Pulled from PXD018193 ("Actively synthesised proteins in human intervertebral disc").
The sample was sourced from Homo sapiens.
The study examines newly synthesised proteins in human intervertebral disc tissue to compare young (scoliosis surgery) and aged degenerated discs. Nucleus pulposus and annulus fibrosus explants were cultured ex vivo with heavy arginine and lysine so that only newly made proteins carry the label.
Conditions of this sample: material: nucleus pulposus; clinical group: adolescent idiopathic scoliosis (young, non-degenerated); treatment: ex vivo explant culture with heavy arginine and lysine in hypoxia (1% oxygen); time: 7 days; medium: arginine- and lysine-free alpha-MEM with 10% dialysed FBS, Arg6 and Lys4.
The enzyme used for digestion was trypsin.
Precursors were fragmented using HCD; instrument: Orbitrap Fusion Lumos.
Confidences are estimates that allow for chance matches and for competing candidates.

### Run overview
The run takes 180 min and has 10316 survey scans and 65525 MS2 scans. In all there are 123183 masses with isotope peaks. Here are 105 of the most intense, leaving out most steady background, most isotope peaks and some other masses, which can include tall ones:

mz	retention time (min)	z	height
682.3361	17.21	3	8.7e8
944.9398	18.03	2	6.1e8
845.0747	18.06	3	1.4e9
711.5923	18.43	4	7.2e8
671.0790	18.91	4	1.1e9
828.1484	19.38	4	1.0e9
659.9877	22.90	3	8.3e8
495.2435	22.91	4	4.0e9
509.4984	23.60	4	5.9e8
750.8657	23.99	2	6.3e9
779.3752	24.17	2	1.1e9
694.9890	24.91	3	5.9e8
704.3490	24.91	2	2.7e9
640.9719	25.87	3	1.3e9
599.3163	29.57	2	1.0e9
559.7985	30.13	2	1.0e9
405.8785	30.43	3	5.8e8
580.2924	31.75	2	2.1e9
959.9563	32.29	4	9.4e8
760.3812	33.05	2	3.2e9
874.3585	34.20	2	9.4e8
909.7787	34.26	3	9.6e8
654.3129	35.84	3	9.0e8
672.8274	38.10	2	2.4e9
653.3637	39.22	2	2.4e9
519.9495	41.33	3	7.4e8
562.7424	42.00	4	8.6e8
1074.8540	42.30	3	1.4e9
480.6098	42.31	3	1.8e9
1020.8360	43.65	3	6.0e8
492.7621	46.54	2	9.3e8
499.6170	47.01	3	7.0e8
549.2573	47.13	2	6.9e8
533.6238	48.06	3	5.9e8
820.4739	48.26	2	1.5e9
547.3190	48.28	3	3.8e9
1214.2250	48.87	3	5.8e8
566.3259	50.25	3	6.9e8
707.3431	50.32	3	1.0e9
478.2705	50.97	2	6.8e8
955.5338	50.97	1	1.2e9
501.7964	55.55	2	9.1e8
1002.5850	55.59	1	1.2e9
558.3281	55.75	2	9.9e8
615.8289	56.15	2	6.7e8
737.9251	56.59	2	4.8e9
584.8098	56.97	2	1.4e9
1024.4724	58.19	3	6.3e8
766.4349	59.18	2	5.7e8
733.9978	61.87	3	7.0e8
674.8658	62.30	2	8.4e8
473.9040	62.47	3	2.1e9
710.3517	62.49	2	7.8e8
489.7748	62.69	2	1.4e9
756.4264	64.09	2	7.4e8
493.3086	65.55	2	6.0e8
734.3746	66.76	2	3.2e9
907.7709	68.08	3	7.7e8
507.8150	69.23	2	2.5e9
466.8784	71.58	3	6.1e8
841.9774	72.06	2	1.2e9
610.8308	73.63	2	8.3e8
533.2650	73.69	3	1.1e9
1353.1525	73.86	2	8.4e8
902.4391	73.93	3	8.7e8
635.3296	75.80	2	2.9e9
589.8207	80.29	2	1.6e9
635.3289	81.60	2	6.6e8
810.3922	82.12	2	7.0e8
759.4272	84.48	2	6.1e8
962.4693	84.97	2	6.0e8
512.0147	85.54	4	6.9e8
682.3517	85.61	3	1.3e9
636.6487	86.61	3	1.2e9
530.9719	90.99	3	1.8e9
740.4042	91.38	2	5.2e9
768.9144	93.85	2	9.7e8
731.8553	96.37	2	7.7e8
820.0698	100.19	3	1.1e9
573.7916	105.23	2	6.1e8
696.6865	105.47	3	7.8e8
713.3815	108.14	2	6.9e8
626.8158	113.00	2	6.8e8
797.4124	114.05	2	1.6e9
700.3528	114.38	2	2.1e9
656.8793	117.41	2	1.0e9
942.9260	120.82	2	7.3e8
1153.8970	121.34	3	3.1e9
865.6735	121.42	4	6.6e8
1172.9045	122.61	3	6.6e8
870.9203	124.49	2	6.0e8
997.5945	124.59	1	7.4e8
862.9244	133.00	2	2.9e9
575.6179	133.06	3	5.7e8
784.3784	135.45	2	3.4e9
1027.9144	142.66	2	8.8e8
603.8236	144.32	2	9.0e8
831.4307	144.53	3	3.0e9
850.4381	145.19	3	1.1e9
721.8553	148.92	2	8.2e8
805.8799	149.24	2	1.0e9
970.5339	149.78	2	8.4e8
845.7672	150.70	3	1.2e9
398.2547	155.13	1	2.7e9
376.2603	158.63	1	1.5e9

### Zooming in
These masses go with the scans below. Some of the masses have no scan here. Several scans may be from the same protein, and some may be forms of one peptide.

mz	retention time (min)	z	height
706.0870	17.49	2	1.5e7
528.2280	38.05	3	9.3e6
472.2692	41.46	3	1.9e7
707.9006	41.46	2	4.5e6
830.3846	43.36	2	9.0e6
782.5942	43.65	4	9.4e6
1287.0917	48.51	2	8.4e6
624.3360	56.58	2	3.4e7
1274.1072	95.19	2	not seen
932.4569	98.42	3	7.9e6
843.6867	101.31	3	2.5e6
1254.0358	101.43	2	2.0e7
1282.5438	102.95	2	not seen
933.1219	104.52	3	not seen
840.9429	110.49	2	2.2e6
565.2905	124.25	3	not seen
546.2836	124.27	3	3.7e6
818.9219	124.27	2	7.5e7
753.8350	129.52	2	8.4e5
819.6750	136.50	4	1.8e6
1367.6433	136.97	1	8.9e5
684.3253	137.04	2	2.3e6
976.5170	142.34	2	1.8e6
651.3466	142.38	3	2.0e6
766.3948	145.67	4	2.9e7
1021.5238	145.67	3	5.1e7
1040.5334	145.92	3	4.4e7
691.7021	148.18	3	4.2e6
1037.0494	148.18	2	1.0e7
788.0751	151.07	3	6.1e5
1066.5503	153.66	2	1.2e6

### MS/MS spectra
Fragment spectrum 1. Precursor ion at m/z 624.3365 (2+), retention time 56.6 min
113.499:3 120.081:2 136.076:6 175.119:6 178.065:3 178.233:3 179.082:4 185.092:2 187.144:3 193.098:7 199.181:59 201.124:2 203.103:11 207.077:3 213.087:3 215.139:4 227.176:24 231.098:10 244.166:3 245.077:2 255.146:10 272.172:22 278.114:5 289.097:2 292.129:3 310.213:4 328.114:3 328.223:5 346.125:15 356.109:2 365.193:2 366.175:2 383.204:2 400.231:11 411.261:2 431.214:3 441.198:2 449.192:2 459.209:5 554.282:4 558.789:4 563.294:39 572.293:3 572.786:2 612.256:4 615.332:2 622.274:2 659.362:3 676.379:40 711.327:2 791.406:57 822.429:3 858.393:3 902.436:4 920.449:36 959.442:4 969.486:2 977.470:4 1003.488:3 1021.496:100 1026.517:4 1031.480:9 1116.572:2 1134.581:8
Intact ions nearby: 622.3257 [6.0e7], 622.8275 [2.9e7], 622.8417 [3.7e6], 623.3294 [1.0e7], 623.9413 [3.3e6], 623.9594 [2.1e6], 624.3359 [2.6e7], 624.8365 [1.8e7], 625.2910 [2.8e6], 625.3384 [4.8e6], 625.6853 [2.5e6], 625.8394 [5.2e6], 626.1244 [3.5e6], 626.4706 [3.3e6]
What each peak is: 1021.496 -> y8+; 199.181 -> a2+; 791.406 -> y6+; 676.379 -> y5+; 563.294 -> y4+; 920.449 -> y7+; 227.176 -> b2+; 272.172 -> y2+; 346.125 -> internal TED; 203.103 -> internal TE-CO; 400.231 -> y3+; 255.146 -> y2-NH3+; 231.098 -> internal TE; 1134.581 -> y9+; 136.076 -> Imm-Y; 175.119 -> y1+; 459.209 -> internal LTED; 328.223 -> b3+; 902.436 -> y7-H2O+; 215.139 -> internal LT; 558.789 -> y9-H2O++; 554.282 -> b5-H2O+; 310.213 -> b3-H2O+; 1003.488 -> y8-H2O+; 328.114 -> internal TED-H2O; 292.129 -> internal YQ; 213.087 -> internal TE-H2O; 187.144 -> internal LT-CO; 572.293 -> b5+; 1116.572 -> y9-H2O+; 383.204 -> y3-NH3+; 615.332 -> parent-H2O++; 245.077 -> internal ED
Sequences that fit: {"LLTEDIYQPR": "very high, 99%"}
Protein: Alpha-2-macroglobulin (A2M, Q7SIH1, Bos taurus), a common contaminant

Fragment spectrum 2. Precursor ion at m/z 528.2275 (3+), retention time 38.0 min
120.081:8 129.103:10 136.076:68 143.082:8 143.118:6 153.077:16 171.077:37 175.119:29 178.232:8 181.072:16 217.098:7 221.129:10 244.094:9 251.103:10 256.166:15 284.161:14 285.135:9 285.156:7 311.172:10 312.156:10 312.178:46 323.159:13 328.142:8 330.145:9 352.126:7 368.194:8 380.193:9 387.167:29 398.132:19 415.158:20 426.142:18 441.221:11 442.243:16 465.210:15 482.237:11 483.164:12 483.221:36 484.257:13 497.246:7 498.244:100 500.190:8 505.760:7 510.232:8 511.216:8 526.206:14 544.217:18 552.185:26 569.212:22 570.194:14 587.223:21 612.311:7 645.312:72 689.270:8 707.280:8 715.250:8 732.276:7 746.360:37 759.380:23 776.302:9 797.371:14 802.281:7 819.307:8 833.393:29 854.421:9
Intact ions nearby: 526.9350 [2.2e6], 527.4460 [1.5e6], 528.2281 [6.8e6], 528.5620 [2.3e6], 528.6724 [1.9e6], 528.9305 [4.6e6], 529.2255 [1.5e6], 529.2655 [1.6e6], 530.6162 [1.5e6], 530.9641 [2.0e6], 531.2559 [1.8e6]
What each peak is: 498.244 -> y4+; 645.312 -> y5+; 136.076 -> Imm-Y; 312.178 -> y2+; 746.360 -> y6+; 175.119 -> y1+; 833.393 -> y7+; 569.212 -> b5-H2O+; 587.223 -> b5+; 181.072 -> b1+; 153.077 -> a1+; 323.159 -> y5++; 441.221 -> y3+; 251.103 -> internal SY; 819.307 -> b7-H2O+; 328.142 -> b2+; 500.190 -> b4+; 120.081 -> Imm-F; 732.276 -> b6-H2O+
Sequences that fit: {"[+43.0058]-HFDGSYSTFGEHR": "high, 90%"}
Protein: Alpha-2-macroglobulin (A2M, Q7SIH1, Bos taurus), a common contaminant

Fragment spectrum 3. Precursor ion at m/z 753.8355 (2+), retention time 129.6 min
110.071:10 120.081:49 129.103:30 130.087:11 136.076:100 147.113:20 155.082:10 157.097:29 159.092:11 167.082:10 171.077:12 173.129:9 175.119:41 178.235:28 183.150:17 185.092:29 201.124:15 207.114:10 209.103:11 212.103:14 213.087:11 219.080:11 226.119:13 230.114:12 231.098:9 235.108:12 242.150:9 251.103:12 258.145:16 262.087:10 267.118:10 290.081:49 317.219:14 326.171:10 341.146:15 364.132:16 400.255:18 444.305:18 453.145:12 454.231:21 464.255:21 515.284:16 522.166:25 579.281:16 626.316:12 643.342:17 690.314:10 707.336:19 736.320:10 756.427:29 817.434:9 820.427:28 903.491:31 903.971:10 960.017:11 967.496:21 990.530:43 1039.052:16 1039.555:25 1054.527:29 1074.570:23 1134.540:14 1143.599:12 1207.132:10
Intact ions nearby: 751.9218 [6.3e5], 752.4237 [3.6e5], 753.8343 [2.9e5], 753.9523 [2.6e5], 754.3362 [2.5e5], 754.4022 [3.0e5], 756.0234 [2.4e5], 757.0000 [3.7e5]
What each peak is: 136.076 -> Imm-Y; 290.081 -> b2+; 120.081 -> Imm-F; 990.530 -> y9-CH4SO+; 903.491 -> y8-CH4SO+; 129.103 -> y1-H2O+; 756.427 -> y7-CH4SO+; 1054.527 -> y9+; 820.427 -> y7+; 522.166 -> b4-H2O+; 967.496 -> y8+; 464.255 -> y4+; 147.113 -> y1+; 707.336 -> y6+; 400.255 -> y4-CH4SO+; 643.342 -> y6-CH4SO+; 515.284 -> y5-CH4SO+; 579.281 -> y5+; 317.219 -> y3+; 453.145 -> b3+; 130.087 -> y1-NH3+; 262.087 -> a2+; 690.314 -> y6-NH3+
Sequences that fit: {"[+43.0058]-DMYSFLQDM[+15.9949]GLK": "moderate, 80%"}
Protein: Alpha-2-macroglobulin (A2M, Q7SIH1, Bos taurus), a common contaminant, if the peptide is right

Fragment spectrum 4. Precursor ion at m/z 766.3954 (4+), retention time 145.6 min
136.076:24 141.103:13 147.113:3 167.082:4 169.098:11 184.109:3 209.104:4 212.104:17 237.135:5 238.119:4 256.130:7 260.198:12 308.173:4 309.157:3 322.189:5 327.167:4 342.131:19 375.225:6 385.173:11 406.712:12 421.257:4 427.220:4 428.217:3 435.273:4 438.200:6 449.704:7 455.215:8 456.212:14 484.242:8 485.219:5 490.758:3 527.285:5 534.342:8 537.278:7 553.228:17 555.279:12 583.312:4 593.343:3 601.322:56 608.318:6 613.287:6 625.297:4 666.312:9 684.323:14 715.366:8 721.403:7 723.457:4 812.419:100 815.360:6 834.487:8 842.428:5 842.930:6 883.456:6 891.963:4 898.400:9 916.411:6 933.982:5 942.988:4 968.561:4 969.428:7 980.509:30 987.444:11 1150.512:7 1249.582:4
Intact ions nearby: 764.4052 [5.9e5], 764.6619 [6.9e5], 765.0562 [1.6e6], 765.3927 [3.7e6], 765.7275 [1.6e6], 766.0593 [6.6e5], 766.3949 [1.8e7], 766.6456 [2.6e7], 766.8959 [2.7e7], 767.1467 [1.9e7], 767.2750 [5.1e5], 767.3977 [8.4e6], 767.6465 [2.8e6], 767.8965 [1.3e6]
What each peak is: 812.419 -> y7+; 601.322 -> y5+; 980.509 -> y9+; 136.076 -> Imm-Y; 342.131 -> internal PED; 212.104 -> internal PN; 553.228 -> internal PNPED; 456.212 -> b5+; 684.323 -> b7+; 141.103 -> a2+; 260.198 -> y2+; 406.712 -> y7++; 555.279 -> b6+; 385.173 -> internal PSAE; 169.098 -> b2+; 987.444 -> b10+; 666.312 -> b7-H2O+; 898.400 -> b9-H2O+; 715.366 -> y6+; 455.215 -> internal PEDL; 484.242 -> internal PSAEV; 256.130 -> b3+; 1150.512 -> b11+; 438.200 -> b5-H2O+; 375.225 -> y3+; 883.456 -> y8+; 916.411 -> b9+; 815.360 -> b8+; 842.930 -> b16++ M+1; 613.287 -> internal PSAEVE; 527.285 -> a6+; 842.428 -> b16++; 322.189 -> internal LAH; 237.135 -> internal HV; 583.312 -> y5-H2O+; 421.257 -> internal LAHV; 238.119 -> b3-H2O+; 891.963 -> b17++; 1249.582 -> b12+; 327.167 -> b4+; 308.173 -> internal AHV; 209.104 -> internal AH; 435.273 -> internal ILAH; 428.217 -> a5+; 490.758 -> y9++; 309.157 -> b4-H2O+; 147.113 -> y1+; 184.109 -> internal PN-CO
Sequences that fit: {"APSAEVEMTAYVILAHVTAQPAPNPEDLK": "very high, 98%"}
Protein: Alpha-2-macroglobulin (A2M, Q7SIH1, Bos taurus), a common contaminant

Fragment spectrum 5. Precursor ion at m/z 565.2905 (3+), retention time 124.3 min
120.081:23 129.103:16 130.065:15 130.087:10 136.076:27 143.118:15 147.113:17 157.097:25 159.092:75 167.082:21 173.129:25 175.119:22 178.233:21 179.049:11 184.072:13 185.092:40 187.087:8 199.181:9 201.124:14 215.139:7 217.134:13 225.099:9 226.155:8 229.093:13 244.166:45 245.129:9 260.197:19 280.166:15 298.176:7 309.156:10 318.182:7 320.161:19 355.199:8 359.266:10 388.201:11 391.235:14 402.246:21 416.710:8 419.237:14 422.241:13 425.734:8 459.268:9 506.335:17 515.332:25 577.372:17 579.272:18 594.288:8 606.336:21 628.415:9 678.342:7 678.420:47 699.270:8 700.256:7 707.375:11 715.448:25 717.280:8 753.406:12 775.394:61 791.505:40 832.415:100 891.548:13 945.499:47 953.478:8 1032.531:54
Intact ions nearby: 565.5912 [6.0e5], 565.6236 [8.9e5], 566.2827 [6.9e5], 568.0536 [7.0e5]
What each peak is: 159.092 -> Imm-W; 678.420 -> y6+; 791.505 -> y7+; 120.081 -> Imm-F; 320.161 -> internal TAF; 260.197 -> y2+; 577.372 -> y5+; 147.113 -> y1+; 506.335 -> y4+; 129.103 -> y1-H2O+; 229.093 -> b2+; 359.266 -> y3+; 130.087 -> y1-NH3+; 699.270 -> b7-H2O+; 717.280 -> b7+; 318.182 -> internal AFV; 700.256 -> b7-NH3+
Sequences that fit: {"[+57.0215]-GNSEGNTWLTAFVLK": "moderate, 70%"}
Protein: Alpha-2-macroglobulin (A2M, Q7SIH1, Bos taurus), a common contaminant, if the peptide is right

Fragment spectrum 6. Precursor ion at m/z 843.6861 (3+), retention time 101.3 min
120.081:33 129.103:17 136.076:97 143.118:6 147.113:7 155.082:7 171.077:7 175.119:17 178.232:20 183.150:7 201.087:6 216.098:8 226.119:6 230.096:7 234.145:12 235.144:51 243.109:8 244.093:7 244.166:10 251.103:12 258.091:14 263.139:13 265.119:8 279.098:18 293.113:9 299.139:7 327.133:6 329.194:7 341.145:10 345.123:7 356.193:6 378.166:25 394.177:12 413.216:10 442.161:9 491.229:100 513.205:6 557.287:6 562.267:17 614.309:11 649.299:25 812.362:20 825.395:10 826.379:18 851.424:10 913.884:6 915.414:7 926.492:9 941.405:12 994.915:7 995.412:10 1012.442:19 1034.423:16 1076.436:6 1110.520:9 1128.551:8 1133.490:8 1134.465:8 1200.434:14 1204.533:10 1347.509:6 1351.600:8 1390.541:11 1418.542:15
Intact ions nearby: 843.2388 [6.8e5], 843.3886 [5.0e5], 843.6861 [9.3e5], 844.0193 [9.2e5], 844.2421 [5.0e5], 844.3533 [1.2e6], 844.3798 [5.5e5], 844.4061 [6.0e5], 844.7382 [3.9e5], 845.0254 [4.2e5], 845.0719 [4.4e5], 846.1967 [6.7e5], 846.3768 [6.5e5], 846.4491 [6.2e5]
What each peak is: 491.229 -> y4+; 136.076 -> Imm-Y; 235.144 -> a2+; 120.081 -> Imm-F; 649.299 -> y6+; 378.166 -> b3+; 812.362 -> y7+; 279.098 -> internal YD; 129.103 -> y1-H2O+; 562.267 -> y5+; 1034.423 -> y9+; 258.091 -> internal PC[+57.0215]; 263.139 -> b2+; 234.145 -> y2+; 394.177 -> y3+; 251.103 -> internal YS; 1204.533 -> y11+; 995.412 -> y17++ M+1; 293.113 -> internal YE; 442.161 -> internal YDY; 1133.490 -> y10+; 1351.600 -> y12+; 265.119 -> internal YE-CO; 345.123 -> internal PC[+57.0215]S; 994.915 -> y17++; 299.139 -> internal YY-CO; 230.096 -> internal PC[+57.0215]-CO; 147.113 -> y1+; 327.133 -> internal YY
Sequences that fit: {"VYDYYETDEFAVAEYSAPC[+57.0215]SK, carrying a sodium ion in place of a proton (+21.982 Da) at an undetermined site": "high, 90%"}
Protein: Alpha-2-macroglobulin (A2M, Q7SIH1, Bos taurus), a common contaminant

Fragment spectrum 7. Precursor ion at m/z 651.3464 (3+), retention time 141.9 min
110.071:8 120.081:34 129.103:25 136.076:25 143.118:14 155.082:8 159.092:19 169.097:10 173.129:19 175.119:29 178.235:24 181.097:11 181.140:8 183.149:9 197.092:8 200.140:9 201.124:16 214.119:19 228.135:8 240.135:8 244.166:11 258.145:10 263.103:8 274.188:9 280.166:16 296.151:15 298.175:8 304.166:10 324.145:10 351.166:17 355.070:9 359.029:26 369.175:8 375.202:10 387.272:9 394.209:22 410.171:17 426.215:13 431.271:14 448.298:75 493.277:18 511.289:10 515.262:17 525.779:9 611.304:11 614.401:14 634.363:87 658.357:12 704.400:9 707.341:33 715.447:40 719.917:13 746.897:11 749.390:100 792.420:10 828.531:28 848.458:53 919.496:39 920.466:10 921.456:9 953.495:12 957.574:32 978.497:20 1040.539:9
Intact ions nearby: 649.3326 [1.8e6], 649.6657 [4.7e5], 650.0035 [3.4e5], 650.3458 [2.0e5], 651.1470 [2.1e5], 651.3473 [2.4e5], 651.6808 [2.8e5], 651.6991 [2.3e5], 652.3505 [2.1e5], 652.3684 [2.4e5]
What each peak is: 749.390 -> y7+; 634.363 -> y6+; 448.298 -> y4+; 848.458 -> y8+; 919.496 -> y9+; 120.081 -> Imm-F; 707.341 -> internal PTVFFD; 394.209 -> b4-H2O+; 173.129 -> internal TV-CO; 214.119 -> b2+; 493.277 -> b5-H2O+; 410.171 -> internal FFD; 201.124 -> internal TV; 280.166 -> y5-H2O++; 431.271 -> y4-NH3+; 658.357 -> b6+; 375.202 -> y7++; 511.289 -> b5+; 263.103 -> internal FD; 181.140 -> y1+; 197.092 -> b2-NH3+; 298.175 -> internal PTV
Sequences that fit: {"VNPTVFFDIAVDGEPLGR[+6.0201]": "very high, 99%"}
Protein: Peptidyl-prolyl cis-trans isomerase A (PPIA, P62937)

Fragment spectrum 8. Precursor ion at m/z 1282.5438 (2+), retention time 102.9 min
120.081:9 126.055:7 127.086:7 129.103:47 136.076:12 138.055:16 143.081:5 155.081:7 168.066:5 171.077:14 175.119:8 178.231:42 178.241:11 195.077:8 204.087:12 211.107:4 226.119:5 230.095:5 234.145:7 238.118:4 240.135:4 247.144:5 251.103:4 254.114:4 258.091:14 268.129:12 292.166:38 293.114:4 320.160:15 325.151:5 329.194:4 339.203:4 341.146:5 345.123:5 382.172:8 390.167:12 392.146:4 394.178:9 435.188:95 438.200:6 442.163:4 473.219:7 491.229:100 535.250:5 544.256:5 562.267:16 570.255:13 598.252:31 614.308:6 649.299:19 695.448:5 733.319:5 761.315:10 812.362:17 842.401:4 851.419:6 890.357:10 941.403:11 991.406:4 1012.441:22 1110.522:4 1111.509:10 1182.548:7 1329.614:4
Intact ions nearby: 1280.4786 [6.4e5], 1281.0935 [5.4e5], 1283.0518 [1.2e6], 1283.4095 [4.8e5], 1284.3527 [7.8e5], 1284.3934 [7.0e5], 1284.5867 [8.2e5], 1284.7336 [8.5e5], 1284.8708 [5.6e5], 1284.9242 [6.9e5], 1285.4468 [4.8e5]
Compared with scan 6, this peptide measures about 35.04 Da heavier. Shared peaks include scan 6's y2+, y3+, y4+, y5+, y6+ and y7+.
What each peak is: 491.229 -> y4+; 435.188 -> b3+; 129.103 -> a1+; 292.166 -> a2+; 598.252 -> b4+; 1012.441 -> y9+; 649.299 -> y6+; 812.362 -> y7+; 562.267 -> y5+; 320.160 -> b2+; 258.091 -> internal PC[+57.0215]; 570.255 -> a4+; 136.076 -> Imm-Y; 941.403 -> y8+; 890.357 -> b6+; 1111.509 -> y10+; 761.315 -> b5+; 394.178 -> y3+; 120.081 -> Imm-F; 473.219 -> y4-H2O+; 1182.548 -> y11+; 234.145 -> y2+; 230.095 -> internal PC[+57.0215]-CO; 544.256 -> y5-H2O+; 345.123 -> internal PC[+57.0215]S; 733.319 -> a5+; 442.163 -> internal YDY; 991.406 -> b7+; 1329.614 -> y12+; 293.114 -> internal YE; 251.103 -> internal YS; 392.146 -> internal DEF
Sequences that fit: {"[+57.0215]-VYDYYETDEFAVAEYSAPC[+57.0215]SK": "moderate, 75%"}
Protein: Alpha-2-macroglobulin (A2M, Q7SIH1, Bos taurus), a common contaminant, if the peptide is right

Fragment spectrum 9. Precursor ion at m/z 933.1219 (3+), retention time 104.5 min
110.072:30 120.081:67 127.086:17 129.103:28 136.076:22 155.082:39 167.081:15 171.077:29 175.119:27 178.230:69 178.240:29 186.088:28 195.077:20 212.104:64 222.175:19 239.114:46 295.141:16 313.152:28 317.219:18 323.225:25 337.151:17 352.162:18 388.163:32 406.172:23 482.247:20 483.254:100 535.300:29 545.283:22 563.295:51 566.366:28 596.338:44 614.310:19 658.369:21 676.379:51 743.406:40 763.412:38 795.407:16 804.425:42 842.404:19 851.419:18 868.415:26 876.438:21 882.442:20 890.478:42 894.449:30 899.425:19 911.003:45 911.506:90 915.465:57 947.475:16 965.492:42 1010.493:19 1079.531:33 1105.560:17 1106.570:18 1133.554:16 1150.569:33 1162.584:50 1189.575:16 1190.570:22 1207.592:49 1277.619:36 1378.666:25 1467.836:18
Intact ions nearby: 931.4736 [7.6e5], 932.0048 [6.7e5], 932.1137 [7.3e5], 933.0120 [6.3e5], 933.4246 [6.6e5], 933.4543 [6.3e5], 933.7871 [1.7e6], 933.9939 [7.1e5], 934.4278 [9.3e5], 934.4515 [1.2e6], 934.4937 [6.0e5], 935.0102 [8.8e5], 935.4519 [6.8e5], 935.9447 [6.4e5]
What each peak is: 120.081 -> Imm-F; 212.104 -> internal GPG; 563.295 -> b6+; 676.379 -> b7+; 1207.592 -> b13+; 239.114 -> b2+; 965.492 -> b10+; 763.412 -> b8+; 1079.531 -> b11+; 1150.569 -> b12+; 388.163 -> internal MANA; 894.449 -> b9+; 110.072 -> Imm-H; 535.300 -> a6+; 313.152 -> internal PNT; 1190.570 -> b13-NH3+; 545.283 -> b6-H2O+; 658.369 -> b7-H2O+; 876.438 -> b9-H2O+; 947.475 -> b10-H2O+; 1189.575 -> b13-H2O+; 295.141 -> internal PNT-H2O
Sequences that fit: {"HTGPGILSMANAGPNTNGSQFFIC[+57.0215]TAK[+6.0201]": "high, 90%"}
Protein: Peptidyl-prolyl cis-trans isomerase A (PPIA, P62937)

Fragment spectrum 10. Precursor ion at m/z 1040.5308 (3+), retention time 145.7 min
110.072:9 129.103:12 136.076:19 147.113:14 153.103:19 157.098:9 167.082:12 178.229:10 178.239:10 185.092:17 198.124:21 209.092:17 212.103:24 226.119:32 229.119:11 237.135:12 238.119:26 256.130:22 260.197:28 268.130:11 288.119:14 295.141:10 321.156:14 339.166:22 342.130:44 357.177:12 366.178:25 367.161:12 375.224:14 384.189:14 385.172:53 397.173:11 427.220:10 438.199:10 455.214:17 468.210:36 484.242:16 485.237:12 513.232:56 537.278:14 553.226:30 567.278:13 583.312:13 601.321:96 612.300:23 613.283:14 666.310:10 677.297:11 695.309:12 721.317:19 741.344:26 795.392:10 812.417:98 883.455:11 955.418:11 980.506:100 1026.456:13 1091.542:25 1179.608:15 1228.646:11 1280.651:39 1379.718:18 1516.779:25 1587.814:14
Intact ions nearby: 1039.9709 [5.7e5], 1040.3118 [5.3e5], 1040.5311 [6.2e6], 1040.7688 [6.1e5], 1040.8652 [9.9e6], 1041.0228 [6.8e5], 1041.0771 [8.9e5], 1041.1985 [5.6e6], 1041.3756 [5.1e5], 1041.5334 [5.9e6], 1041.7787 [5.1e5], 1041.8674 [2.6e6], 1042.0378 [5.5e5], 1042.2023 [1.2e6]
Against scan 4, this peptide measures about 57.02 Da heavier. Recurring here: that scan's y1+, y2+, y3+, y5+, y7+, y8+ and y9+. Moved by the same mass: scan 4's b2+ to 226.119, b4+ to 384.189, b5+ to 513.232, b6+ to 612.300, b7+ to 741.344.
What each peak is: 980.506 -> y9+; 812.417 -> y7+; 601.321 -> y5+; 513.232 -> b5+; 385.172 -> internal PSAE; 342.130 -> internal PED; 1280.651 -> y12+; 226.119 -> b2+; 553.226 -> internal PNPED; 260.197 -> y2+; 741.344 -> b7+; 238.119 -> internal PSA-H2O; 1091.542 -> y10-NH3+; 366.178 -> b4-H2O+; 1516.779 -> y14+; 212.103 -> internal PN; 612.300 -> b6+; 256.130 -> internal PSA; 198.124 -> a2+; 136.076 -> Imm-Y; 1379.718 -> y13+; 185.092 -> internal PS; 455.214 -> internal PEDL; 484.242 -> internal PSAEV; 1179.608 -> y11+; 375.224 -> y3+; 147.113 -> y1+; 384.189 -> b4+; 288.119 -> internal SAE; 1587.814 -> y15+; 613.283 -> internal PSAEVE; 1026.456 -> b10-H2O+; 583.312 -> y5-H2O+; 485.237 -> a5+; 167.082 -> internal PS-H2O; 237.135 -> internal HV; 129.103 -> y1-H2O+; 883.455 -> y8+; 955.418 -> b9-H2O+; 229.119 -> internal EV; 666.310 -> internal PNPEDL; 295.141 -> b3-H2O+; 795.392 -> y7-NH3+; 438.199 -> internal PNPE; 110.072 -> Imm-H; 157.098 -> internal PS-CO
Sequences that fit: {"[+57.0215]-APSAEVEMTAYVILAHVTAQPAPNPEDLK": "moderate, 75%"}
Protein: Alpha-2-macroglobulin (A2M, Q7SIH1, Bos taurus), a common contaminant, if the peptide is right

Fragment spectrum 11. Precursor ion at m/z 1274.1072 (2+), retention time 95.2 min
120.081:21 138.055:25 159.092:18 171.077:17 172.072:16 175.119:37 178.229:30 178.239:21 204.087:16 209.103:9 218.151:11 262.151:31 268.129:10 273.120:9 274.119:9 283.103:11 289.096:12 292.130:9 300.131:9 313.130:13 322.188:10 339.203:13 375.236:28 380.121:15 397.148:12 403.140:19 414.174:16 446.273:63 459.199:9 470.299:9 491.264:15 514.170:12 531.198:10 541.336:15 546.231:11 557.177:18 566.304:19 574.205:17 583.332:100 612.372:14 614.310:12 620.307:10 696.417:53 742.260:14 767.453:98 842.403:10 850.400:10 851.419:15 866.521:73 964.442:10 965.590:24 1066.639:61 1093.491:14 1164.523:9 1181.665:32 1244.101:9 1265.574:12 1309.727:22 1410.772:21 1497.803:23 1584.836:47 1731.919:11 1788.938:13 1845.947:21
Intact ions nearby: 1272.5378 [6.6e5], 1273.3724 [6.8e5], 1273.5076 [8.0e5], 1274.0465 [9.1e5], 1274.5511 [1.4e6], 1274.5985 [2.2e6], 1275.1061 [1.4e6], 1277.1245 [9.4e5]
What each peak is: 583.332 -> y5+; 767.453 -> y7+; 866.521 -> y8+; 446.273 -> y4+; 1066.639 -> y10+; 696.417 -> y6+; 1584.836 -> y15+; 175.119 -> y1+; 1181.665 -> y11+; 262.151 -> y2+; 375.236 -> y3+; 965.590 -> y9+; 1497.803 -> y14+; 1309.727 -> y12+; 1410.772 -> y13+; 1845.947 -> y18+; 120.081 -> Imm-F; 403.140 -> internal QNC[+57.0215]; 566.304 -> y5-NH3+; 557.177 -> b4-NH3+; 574.205 -> b4+; 172.072 -> b1+; 414.174 -> b3+; 742.260 -> b6-NH3+; 1788.938 -> y17+; 397.148 -> b3-NH3+; 289.096 -> internal C[+57.0215]Q; 283.103 -> b2-NH3+; 1731.919 -> y16+; 531.198 -> internal QNC[+57.0215]Q; 322.188 -> internal ALH; 209.103 -> internal HA; 300.131 -> b2+; 292.130 -> internal GFS; 274.119 -> internal GFS-H2O
Sequences that fit: {"[+43.0058]-QQNC[+57.0215]QGGFSSTQDTVVALHALSR": "high, 85%"}
Protein: Alpha-2-macroglobulin (A2M, Q7SIH1, Bos taurus), a common contaminant

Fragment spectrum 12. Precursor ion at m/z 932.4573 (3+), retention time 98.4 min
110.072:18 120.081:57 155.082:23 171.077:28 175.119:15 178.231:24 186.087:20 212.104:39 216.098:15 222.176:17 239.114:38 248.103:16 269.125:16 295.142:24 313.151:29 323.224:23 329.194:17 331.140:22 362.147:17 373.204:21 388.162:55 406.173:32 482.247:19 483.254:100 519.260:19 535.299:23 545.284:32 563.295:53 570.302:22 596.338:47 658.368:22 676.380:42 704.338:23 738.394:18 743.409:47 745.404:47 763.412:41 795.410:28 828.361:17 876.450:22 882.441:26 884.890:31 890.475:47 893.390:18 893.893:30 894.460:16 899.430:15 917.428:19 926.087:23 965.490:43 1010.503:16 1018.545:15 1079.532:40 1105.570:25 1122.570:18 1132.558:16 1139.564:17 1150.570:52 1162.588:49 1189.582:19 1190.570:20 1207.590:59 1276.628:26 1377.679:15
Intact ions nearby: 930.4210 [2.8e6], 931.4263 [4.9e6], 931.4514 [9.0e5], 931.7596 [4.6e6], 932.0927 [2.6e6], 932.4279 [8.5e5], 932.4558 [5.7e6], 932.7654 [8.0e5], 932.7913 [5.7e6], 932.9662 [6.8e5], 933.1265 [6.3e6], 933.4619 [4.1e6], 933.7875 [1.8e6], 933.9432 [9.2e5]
Compared with scan 9, this peptide measures about 1.99 Da lighter. The peaks in common include that scan's b6+, b7+, b8+, b9+, b10+, b11+, b12+ and b13+.
What each peak is: 483.254 -> y4+; 1207.590 -> b13+; 120.081 -> Imm-F; 563.295 -> b6+; 1150.570 -> b12+; 1162.588 -> y10+; 596.338 -> y5+; 743.409 -> y6+; 890.475 -> y7+; 745.404 -> b8-H2O+; 965.490 -> b10+; 676.380 -> b7+; 763.412 -> b8+; 1079.532 -> b11+; 212.104 -> internal PN; 239.114 -> b2+; 545.284 -> b6-H2O+; 313.151 -> internal PNT; 1276.628 -> y11+; 1105.570 -> y9+; 295.142 -> internal PNT-H2O; 535.299 -> a6+; 155.082 -> internal GP; 323.224 -> y3+; 658.368 -> b7-H2O+; 876.450 -> b9-H2O+; 373.204 -> b8-H2O++; 1190.570 -> b13-NH3+; 186.087 -> internal AN; 1189.582 -> b13-H2O+; 110.072 -> Imm-H; 1122.570 -> a12+; 222.176 -> y2+; 1132.558 -> b12-H2O+; 269.125 -> internal GPN; 894.460 -> b9+; 216.098 -> internal NT; 1377.679 -> y12+
Sequences that fit: {"HTGPGILSMANAGPNTNGSQFFIC[+57.0215]TAK[+4.0251]": "very high, 99%"}
Protein: Peptidyl-prolyl cis-trans isomerase A (PPIA, P62937)

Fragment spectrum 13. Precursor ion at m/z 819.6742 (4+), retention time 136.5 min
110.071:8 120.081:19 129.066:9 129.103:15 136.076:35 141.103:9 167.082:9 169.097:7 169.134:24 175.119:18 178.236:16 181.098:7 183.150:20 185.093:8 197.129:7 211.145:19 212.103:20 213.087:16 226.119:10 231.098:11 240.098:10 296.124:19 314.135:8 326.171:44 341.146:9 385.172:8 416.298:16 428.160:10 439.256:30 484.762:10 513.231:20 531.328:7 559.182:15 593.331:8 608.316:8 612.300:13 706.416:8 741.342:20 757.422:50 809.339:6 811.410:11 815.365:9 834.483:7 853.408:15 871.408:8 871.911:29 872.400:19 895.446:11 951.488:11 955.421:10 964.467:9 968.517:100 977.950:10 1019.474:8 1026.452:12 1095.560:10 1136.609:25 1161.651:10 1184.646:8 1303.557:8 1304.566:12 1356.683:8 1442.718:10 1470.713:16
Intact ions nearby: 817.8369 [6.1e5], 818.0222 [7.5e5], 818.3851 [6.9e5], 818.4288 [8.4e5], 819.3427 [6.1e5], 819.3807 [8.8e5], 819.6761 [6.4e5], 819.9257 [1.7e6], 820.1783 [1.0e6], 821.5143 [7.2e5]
What each peak is: 968.517 -> y8+; 757.422 -> y6+; 136.076 -> Imm-Y; 1136.609 -> y10+; 741.342 -> b7+; 513.231 -> b5+; 175.119 -> y1+; 416.298 -> y3+; 612.300 -> b6+; 1026.452 -> b10-H2O+; 951.488 -> y8-NH3+; 226.119 -> b2+; 955.421 -> b9-H2O+; 484.762 -> y8++; 129.066 -> b1+; 341.146 -> internal NPE; 385.172 -> internal PSAE; 110.071 -> Imm-H; 531.328 -> y4+
Sequences that fit: {"[+57.0215]-APSAEVEMTAYVILAHVTAQPAPNPEDLKR": "very low, 35%"}
Protein: Alpha-2-macroglobulin (A2M, Q7SIH1, Bos taurus), a common contaminant, if the peptide is right

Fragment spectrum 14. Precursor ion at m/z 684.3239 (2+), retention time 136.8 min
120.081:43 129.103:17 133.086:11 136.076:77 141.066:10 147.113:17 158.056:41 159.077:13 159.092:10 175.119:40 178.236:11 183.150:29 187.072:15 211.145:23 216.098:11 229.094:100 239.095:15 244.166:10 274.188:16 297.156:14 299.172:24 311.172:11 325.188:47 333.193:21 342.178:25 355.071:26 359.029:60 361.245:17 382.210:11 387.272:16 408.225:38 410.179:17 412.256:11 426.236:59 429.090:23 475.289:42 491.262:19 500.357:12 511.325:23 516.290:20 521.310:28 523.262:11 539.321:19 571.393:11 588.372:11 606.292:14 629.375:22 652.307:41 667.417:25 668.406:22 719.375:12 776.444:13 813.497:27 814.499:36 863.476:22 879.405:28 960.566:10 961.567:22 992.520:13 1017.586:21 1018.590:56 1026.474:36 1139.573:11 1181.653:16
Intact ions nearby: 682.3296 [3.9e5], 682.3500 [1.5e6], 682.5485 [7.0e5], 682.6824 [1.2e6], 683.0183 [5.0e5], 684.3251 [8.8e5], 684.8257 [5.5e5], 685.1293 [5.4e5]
What each peak is: 229.094 -> b2+; 120.081 -> Imm-F; 158.056 -> b1+; 1026.474 -> y8+; 879.405 -> y7+; 342.178 -> b3+; 333.193 -> y2+; 491.262 -> y4+; 129.103 -> y1-H2O+; 147.113 -> y1+; 606.292 -> y5+; 719.375 -> y6+; 159.092 -> Imm-W
Sequences that fit: {"[+43.0058]-NALFC[+57.0215]LDSAWK": "high, 90%"}
Protein: Alpha-2-macroglobulin (A2M, Q7SIH1, Bos taurus), a common contaminant

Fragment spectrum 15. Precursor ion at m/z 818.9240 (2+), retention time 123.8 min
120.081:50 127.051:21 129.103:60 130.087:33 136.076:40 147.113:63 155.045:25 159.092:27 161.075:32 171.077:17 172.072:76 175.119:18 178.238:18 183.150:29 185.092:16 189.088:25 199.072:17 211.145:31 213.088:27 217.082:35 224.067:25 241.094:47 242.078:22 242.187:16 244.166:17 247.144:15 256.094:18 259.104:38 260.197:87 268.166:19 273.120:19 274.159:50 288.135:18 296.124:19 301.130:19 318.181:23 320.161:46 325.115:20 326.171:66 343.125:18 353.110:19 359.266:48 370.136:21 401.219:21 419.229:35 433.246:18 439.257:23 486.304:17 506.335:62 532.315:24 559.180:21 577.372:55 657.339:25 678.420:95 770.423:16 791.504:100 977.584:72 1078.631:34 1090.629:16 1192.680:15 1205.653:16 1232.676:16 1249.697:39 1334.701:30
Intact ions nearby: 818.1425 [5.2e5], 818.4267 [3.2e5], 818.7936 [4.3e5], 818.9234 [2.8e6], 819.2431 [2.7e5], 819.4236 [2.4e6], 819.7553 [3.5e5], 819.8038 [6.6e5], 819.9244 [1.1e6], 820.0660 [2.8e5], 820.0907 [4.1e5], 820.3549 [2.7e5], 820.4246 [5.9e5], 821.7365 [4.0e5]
What each peak is: 791.504 -> y7+; 678.420 -> y6+; 260.197 -> y2+; 172.072 -> b2+; 977.584 -> y8+; 147.113 -> y1+; 506.335 -> y4+; 129.103 -> y1-H2O+; 577.372 -> y5+; 120.081 -> Imm-F; 359.266 -> y3+; 241.094 -> b3-H2O+; 320.161 -> internal TAF; 1249.697 -> y11+; 259.104 -> b3+; 217.082 -> internal SE; 419.229 -> internal TAFV; 1078.631 -> y9+; 130.087 -> y1-NH3+; 159.092 -> Imm-W; 155.045 -> b2-NH3+; 189.088 -> internal SE-CO; 318.181 -> internal AFV; 242.078 -> b3-NH3+; 370.136 -> b4-H2O+; 401.219 -> internal TWL; 273.120 -> internal GNT; 433.246 -> internal LTAF; 288.135 -> internal TW; 199.072 -> internal SE-H2O; 242.187 -> y2-H2O+; 1232.676 -> y11-NH3+; 1192.680 -> y10+; 247.144 -> internal FV
Sequences that fit: {"GNSEGNTWLTAFVLK": "very high, 99%"}
Protein: Alpha-2-macroglobulin (A2M, Q7SIH1, Bos taurus), a common contaminant

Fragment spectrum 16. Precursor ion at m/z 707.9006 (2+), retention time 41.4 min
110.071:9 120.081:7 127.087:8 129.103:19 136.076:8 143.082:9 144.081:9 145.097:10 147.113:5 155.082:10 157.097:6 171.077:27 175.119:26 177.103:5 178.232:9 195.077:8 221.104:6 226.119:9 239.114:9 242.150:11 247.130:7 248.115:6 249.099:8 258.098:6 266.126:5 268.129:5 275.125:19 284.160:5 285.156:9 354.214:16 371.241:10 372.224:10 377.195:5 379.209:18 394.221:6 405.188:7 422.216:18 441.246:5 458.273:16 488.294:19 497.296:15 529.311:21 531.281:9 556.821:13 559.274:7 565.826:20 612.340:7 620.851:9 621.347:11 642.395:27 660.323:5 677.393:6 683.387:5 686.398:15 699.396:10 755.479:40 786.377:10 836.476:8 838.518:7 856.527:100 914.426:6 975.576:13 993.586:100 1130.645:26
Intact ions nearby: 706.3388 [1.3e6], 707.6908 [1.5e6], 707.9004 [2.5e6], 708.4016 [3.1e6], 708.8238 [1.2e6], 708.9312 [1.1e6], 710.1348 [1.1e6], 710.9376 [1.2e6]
What each peak is: 856.527 -> y8+; 993.586 -> y9+; 755.479 -> y7+; 642.395 -> y6+; 175.119 -> y1+; 1130.645 -> y10+; 529.311 -> y5+; 565.826 -> y10++; 488.294 -> y9-H2O++; 129.103 -> a1+; 275.125 -> internal HH; 422.216 -> b3+; 354.214 -> y3-NH3+; 458.273 -> y4+; 497.296 -> y9++; 556.821 -> y10-H2O++; 975.576 -> y9-H2O+; 621.347 -> y11-NH3++; 371.241 -> y3+; 285.156 -> b2+; 531.281 -> a4+; 110.071 -> Imm-H; 239.114 -> internal HT; 559.274 -> b4+; 247.130 -> internal HH-CO; 405.188 -> b3-NH3+; 838.518 -> y8-H2O+; 394.221 -> a3+; 157.097 -> b1+; 221.104 -> internal HT-H2O; 268.129 -> b2-NH3+; 441.246 -> y4-NH3+; 266.126 -> internal QH; 660.323 -> b5+; 284.160 -> internal SPV
Sequences that fit: {"[+43.0058]-IQHHTLLASPVR": "high, 90%"}
Protein: Alpha-2-macroglobulin (A2M, Q7SIH1, Bos taurus), a common contaminant

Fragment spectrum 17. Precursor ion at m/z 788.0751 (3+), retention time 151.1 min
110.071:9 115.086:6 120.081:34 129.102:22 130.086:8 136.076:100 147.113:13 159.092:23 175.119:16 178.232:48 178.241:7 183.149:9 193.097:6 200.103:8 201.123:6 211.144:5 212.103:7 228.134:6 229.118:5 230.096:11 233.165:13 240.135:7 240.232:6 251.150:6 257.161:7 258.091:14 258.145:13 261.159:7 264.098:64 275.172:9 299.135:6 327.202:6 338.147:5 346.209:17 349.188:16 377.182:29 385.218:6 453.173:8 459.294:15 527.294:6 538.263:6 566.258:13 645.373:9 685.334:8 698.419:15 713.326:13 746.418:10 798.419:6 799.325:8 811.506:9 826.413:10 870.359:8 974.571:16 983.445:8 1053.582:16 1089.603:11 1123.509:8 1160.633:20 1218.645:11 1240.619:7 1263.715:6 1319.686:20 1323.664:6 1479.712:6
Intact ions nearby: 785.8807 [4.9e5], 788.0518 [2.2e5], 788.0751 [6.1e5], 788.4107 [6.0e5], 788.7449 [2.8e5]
What each peak is: 136.076 -> Imm-Y; 264.098 -> b2+; 120.081 -> Imm-F; 377.182 -> b3+; 159.092 -> Imm-W; 129.102 -> y1-H2O+; 1160.633 -> y10+; 346.209 -> y3+; 349.188 -> a3+; 459.294 -> y4+; 258.145 -> y2-NH3+; 233.165 -> internal IF-CO; 147.113 -> y1+; 746.418 -> y6+; 275.172 -> y2+; 110.071 -> Imm-H; 645.373 -> y5+; 200.103 -> internal AQ; 453.173 -> internal DEAH; 130.086 -> y1-NH3+; 257.161 -> y2-H2O+; 261.159 -> internal IF; 201.123 -> internal ID-CO; 251.150 -> internal HI; 338.147 -> internal EAH; 229.118 -> internal ID
Sequences that fit: {"[+43.0058]-GYIFIDEAHITEALTWLAQK": "low, 40%"}
Protein: Alpha-2-macroglobulin (A2M, Q7SIH1, Bos taurus), a common contaminant, if the peptide is right

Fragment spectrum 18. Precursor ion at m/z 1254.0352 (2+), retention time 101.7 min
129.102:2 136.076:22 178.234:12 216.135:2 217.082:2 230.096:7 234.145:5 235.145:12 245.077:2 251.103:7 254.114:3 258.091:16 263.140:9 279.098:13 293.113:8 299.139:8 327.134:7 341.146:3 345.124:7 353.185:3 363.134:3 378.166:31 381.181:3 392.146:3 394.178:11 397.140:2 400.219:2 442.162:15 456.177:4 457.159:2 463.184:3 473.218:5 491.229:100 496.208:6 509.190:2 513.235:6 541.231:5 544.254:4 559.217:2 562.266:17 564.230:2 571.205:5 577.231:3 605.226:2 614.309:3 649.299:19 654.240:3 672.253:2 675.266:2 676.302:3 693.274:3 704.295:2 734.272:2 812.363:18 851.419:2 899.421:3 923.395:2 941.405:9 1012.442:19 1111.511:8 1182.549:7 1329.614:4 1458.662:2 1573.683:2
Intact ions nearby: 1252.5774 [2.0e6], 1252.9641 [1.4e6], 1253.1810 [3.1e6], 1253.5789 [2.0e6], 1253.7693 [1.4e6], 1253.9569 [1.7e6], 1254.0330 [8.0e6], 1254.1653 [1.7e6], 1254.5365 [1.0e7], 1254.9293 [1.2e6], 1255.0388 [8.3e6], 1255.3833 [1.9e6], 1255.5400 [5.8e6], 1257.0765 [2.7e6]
Relative to scan 6, this peptide measures about 21.98 Da lighter. Recurring here: scan 6's b2+, b3+, y2+, y3+, y4+, y5+, y6+ and y7+. Shifted by that mass: that scan's y9+ to 1012.442, y10+ to 1111.511, y11+ to 1182.549, y12+ to 1329.614.
What each peak is: 491.229 -> y4+; 378.166 -> b3+; 136.076 -> Imm-Y; 1012.442 -> y9+; 649.299 -> y6+; 812.363 -> y7+; 562.266 -> y5+; 258.091 -> internal PC[+57.0215]; 442.162 -> internal YDY; 279.098 -> internal YD; 235.145 -> a2+; 394.178 -> y3+; 263.140 -> b2+; 941.405 -> y8+; 299.139 -> internal YY-CO; 1111.511 -> y10+; 293.113 -> internal YE; 1182.549 -> y11+; 327.134 -> internal YY; 230.096 -> internal PC[+57.0215]-CO; 345.124 -> internal PC[+57.0215]S; 251.103 -> internal YS; 513.235 -> a4+; 571.205 -> internal DYYE; 234.145 -> y2+; 473.218 -> y4-H2O+; 541.231 -> b4+; 1329.614 -> y12+; 544.254 -> y5-H2O+; 456.177 -> internal YYE; 392.146 -> internal DEF; 463.184 -> internal DEFA; 676.302 -> a5+; 509.190 -> internal YETD; 245.077 -> internal DE; 1458.662 -> y13+; 216.135 -> y2-H2O+; 605.226 -> internal YDYY; 704.295 -> b5+; 217.082 -> internal TD; 923.395 -> y8-H2O+; 129.102 -> y1-H2O+; 1573.683 -> y14+
Sequences that fit: {"VYDYYETDEFAVAEYSAPC[+57.0215]SK": "very high, 99%"}
Protein: Alpha-2-macroglobulin (A2M, Q7SIH1, Bos taurus), a common contaminant

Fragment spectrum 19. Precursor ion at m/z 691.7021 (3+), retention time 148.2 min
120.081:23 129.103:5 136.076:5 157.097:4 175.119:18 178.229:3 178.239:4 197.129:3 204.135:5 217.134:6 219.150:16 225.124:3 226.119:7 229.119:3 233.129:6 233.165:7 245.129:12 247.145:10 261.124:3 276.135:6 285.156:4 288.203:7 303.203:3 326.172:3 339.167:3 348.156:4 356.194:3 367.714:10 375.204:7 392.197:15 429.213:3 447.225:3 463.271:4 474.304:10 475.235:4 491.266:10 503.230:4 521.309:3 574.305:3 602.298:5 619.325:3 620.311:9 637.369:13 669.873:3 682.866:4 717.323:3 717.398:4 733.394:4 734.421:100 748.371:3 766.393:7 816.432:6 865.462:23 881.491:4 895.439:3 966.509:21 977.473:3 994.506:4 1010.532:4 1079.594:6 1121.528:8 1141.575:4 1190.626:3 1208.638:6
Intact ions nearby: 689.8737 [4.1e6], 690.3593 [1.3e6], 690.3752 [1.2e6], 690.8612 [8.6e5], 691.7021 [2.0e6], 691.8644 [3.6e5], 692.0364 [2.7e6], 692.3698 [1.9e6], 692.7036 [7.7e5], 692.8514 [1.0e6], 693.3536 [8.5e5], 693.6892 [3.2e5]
What each peak is: 734.421 -> y6+; 865.462 -> b7+; 120.081 -> Imm-F; 966.509 -> y8+; 175.119 -> y1+; 219.150 -> a2+; 392.197 -> internal PFF; 637.369 -> y5+; 245.129 -> internal PF; 474.304 -> y4+; 491.266 -> internal PFFV; 367.714 -> y6++; 247.145 -> b2+; 620.311 -> internal PFFVE; 226.119 -> internal QP; 766.393 -> b6+; 288.203 -> y2+; 375.204 -> b3+; 217.134 -> internal PF-CO; 1208.638 -> b10+; 1079.594 -> y9+; 276.135 -> internal FQ; 233.129 -> internal PY-CO; 602.298 -> b5-NH3+; 136.076 -> Imm-Y; 717.398 -> y6-NH3+; 994.506 -> b8+; 348.156 -> internal PYS; 733.394 -> internal PFFVEL; 1190.626 -> b10-H2O+; 261.124 -> internal PY; 229.119 -> internal VE; 447.225 -> internal PYSV; 619.325 -> b5+; 977.473 -> b8-NH3+
Sequences that fit: {"VFQPFFVELTMPYSVIR": "very high, 99%"}
Protein: Alpha-2-macroglobulin (A2M, Q7SIH1, Bos taurus), a common contaminant

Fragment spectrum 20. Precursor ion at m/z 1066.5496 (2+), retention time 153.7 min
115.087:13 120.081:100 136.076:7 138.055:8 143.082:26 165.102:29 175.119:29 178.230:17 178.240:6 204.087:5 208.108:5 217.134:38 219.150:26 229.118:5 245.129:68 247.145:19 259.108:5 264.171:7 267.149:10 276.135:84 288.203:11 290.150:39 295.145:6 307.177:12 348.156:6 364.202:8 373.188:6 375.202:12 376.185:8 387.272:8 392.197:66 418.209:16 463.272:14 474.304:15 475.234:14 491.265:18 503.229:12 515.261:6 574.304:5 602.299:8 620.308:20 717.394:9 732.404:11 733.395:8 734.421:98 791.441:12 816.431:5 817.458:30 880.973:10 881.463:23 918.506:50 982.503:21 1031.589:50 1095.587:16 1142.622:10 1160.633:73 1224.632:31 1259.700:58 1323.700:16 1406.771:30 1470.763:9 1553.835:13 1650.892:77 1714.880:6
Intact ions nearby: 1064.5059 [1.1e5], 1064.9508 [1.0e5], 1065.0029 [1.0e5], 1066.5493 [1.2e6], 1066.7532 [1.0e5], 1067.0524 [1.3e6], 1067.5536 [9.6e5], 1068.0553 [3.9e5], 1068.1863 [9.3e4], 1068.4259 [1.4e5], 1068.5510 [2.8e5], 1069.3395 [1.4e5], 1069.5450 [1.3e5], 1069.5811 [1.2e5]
Relative to scan 19, this peptide measures about 59.00 Da heavier. Shared peaks include that scan's y1+, y2+, y4+ and y6+.
What each peak is: 120.081 -> Imm-F; 734.421 -> y6+; 1650.892 -> y14-CH4SO+; 1160.633 -> y10-CH4SO+; 392.197 -> internal PFF; 1259.700 -> y11-CH4SO+; 918.506 -> y8-CH4SO+; 1031.589 -> y9-CH4SO+; 290.150 -> b2+; 1224.632 -> y10+; 817.458 -> y7-CH4SO+; 1406.771 -> y12-CH4SO+; 175.119 -> y1+; 143.082 -> b1+; 881.463 -> y7+; 982.503 -> y8+; 620.308 -> internal PFFVE; 491.265 -> internal PFFV; 418.209 -> b3+; 1323.700 -> y11+; 1095.587 -> y9+; 474.304 -> y4+; 115.087 -> a1+; 1553.835 -> y13-CH4SO+; 288.203 -> y2+; 1470.763 -> y12+; 717.394 -> y6-NH3+; 733.395 -> internal PFFVEL; 387.272 -> y3+; 376.185 -> internal FVE; 136.076 -> Imm-Y; 1714.880 -> y14+; 373.188 -> internal FQP; 515.261 -> b4+; 348.156 -> internal PYS
Sequences that fit: {"[+43.0058]-VFQPFFVELTM[+15.9949]PYSVIR": "high, 90%"}
Protein: Alpha-2-macroglobulin (A2M, Q7SIH1, Bos taurus), a common contaminant

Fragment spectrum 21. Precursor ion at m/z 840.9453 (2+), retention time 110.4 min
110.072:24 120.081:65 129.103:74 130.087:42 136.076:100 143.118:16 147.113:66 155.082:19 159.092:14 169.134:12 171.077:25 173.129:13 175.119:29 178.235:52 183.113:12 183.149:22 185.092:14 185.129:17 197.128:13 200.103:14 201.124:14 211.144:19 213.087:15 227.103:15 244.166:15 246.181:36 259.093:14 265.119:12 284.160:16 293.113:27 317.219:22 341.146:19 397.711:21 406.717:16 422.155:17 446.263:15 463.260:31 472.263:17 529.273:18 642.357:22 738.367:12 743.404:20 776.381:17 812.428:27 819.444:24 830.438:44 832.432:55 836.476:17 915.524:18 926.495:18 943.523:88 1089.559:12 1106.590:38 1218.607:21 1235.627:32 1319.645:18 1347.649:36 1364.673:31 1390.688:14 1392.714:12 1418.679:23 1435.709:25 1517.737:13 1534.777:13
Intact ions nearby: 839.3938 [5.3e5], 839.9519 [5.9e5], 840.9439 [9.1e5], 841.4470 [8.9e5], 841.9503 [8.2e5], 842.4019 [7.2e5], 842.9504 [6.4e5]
What each peak is: none
Sequences that fit: no confident match

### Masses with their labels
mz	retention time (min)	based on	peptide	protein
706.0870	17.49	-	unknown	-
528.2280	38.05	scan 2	[+43.0058]-HFDGSYSTFGEHR	A2M of Bos taurus, a contaminant
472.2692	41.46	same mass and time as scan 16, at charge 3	[+43.0058]-IQHHTLLASPVR	A2M of Bos taurus, a contaminant
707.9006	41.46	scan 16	[+43.0058]-IQHHTLLASPVR	A2M of Bos taurus, a contaminant
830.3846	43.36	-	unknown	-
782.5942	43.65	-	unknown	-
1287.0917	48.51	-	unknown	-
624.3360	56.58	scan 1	LLTEDIYQPR	A2M of Bos taurus, a contaminant
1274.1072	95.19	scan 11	[+43.0058]-QQNC[+57.0215]QGGFSSTQDTVVALHALSR	A2M of Bos taurus, a contaminant
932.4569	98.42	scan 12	HTGPGILSMANAGPNTNGSQFFIC[+57.0215]TAK[+4.0251]	PPIA
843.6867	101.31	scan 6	VYDYYETDEFAVAEYSAPC[+57.0215]SK and a sodium ion in place of a proton (+21.982 Da), position not fixed by the fragments	A2M of Bos taurus, a contaminant
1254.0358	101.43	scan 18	VYDYYETDEFAVAEYSAPC[+57.0215]SK	A2M of Bos taurus, a contaminant
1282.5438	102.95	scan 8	[+57.0215]-VYDYYETDEFAVAEYSAPC[+57.0215]SK (uncertain)	A2M of Bos taurus, a contaminant, if the peptide is right
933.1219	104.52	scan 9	HTGPGILSMANAGPNTNGSQFFIC[+57.0215]TAK[+6.0201]	PPIA
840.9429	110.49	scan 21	unknown	-
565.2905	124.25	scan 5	[+57.0215]-GNSEGNTWLTAFVLK (uncertain)	A2M of Bos taurus, a contaminant, if the peptide is right
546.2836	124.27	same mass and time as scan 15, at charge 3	GNSEGNTWLTAFVLK	A2M of Bos taurus, a contaminant
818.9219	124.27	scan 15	GNSEGNTWLTAFVLK	A2M of Bos taurus, a contaminant
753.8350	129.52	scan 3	[+43.0058]-DMYSFLQDM[+15.9949]GLK (uncertain)	A2M of Bos taurus, a contaminant, if the peptide is right
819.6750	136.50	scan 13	[+57.0215]-APSAEVEMTAYVILAHVTAQPAPNPEDLKR (only a guess)	A2M of Bos taurus, a contaminant, if the peptide is right
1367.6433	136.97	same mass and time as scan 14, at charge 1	[+43.0058]-NALFC[+57.0215]LDSAWK	A2M of Bos taurus, a contaminant
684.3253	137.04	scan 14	[+43.0058]-NALFC[+57.0215]LDSAWK	A2M of Bos taurus, a contaminant
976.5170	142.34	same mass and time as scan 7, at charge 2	VNPTVFFDIAVDGEPLGR[+6.0201]	PPIA
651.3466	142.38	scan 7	VNPTVFFDIAVDGEPLGR[+6.0201]	PPIA
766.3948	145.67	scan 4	APSAEVEMTAYVILAHVTAQPAPNPEDLK	A2M of Bos taurus, a contaminant
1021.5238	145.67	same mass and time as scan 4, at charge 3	APSAEVEMTAYVILAHVTAQPAPNPEDLK	A2M of Bos taurus, a contaminant
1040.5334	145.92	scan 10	[+57.0215]-APSAEVEMTAYVILAHVTAQPAPNPEDLK (uncertain)	A2M of Bos taurus, a contaminant, if the peptide is right
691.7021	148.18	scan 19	VFQPFFVELTMPYSVIR	A2M of Bos taurus, a contaminant
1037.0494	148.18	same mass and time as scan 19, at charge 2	VFQPFFVELTMPYSVIR	A2M of Bos taurus, a contaminant
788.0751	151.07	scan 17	[+43.0058]-GYIFIDEAHITEALTWLAQK (only a guess)	A2M of Bos taurus, a contaminant, if the peptide is right
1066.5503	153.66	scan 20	[+43.0058]-VFQPFFVELTM[+15.9949]PYSVIR	A2M of Bos taurus, a contaminant

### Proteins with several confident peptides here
- Scans 1, 2, 4, 6, 11, 14, 15, 16, 18, 19 and 20: 9 peptides of Alpha-2-macroglobulin (A2M, Q7SIH1, Bos taurus), a common contaminant. These scans cover residues 699-710, 790-806, 1057-1084, 1160-1170, 1228-1266, 1278-1300 and 1485-1505 of its 1510 residues. Scans 3, 5, 8, 10, 13 and 17 may belong here too.
- Scans 7, 9 and 12: 2 peptides of Peptidyl-prolyl cis-trans isomerase A (PPIA, P62937). These scans cover residues 2-19 and 92-118 of its 165 residues.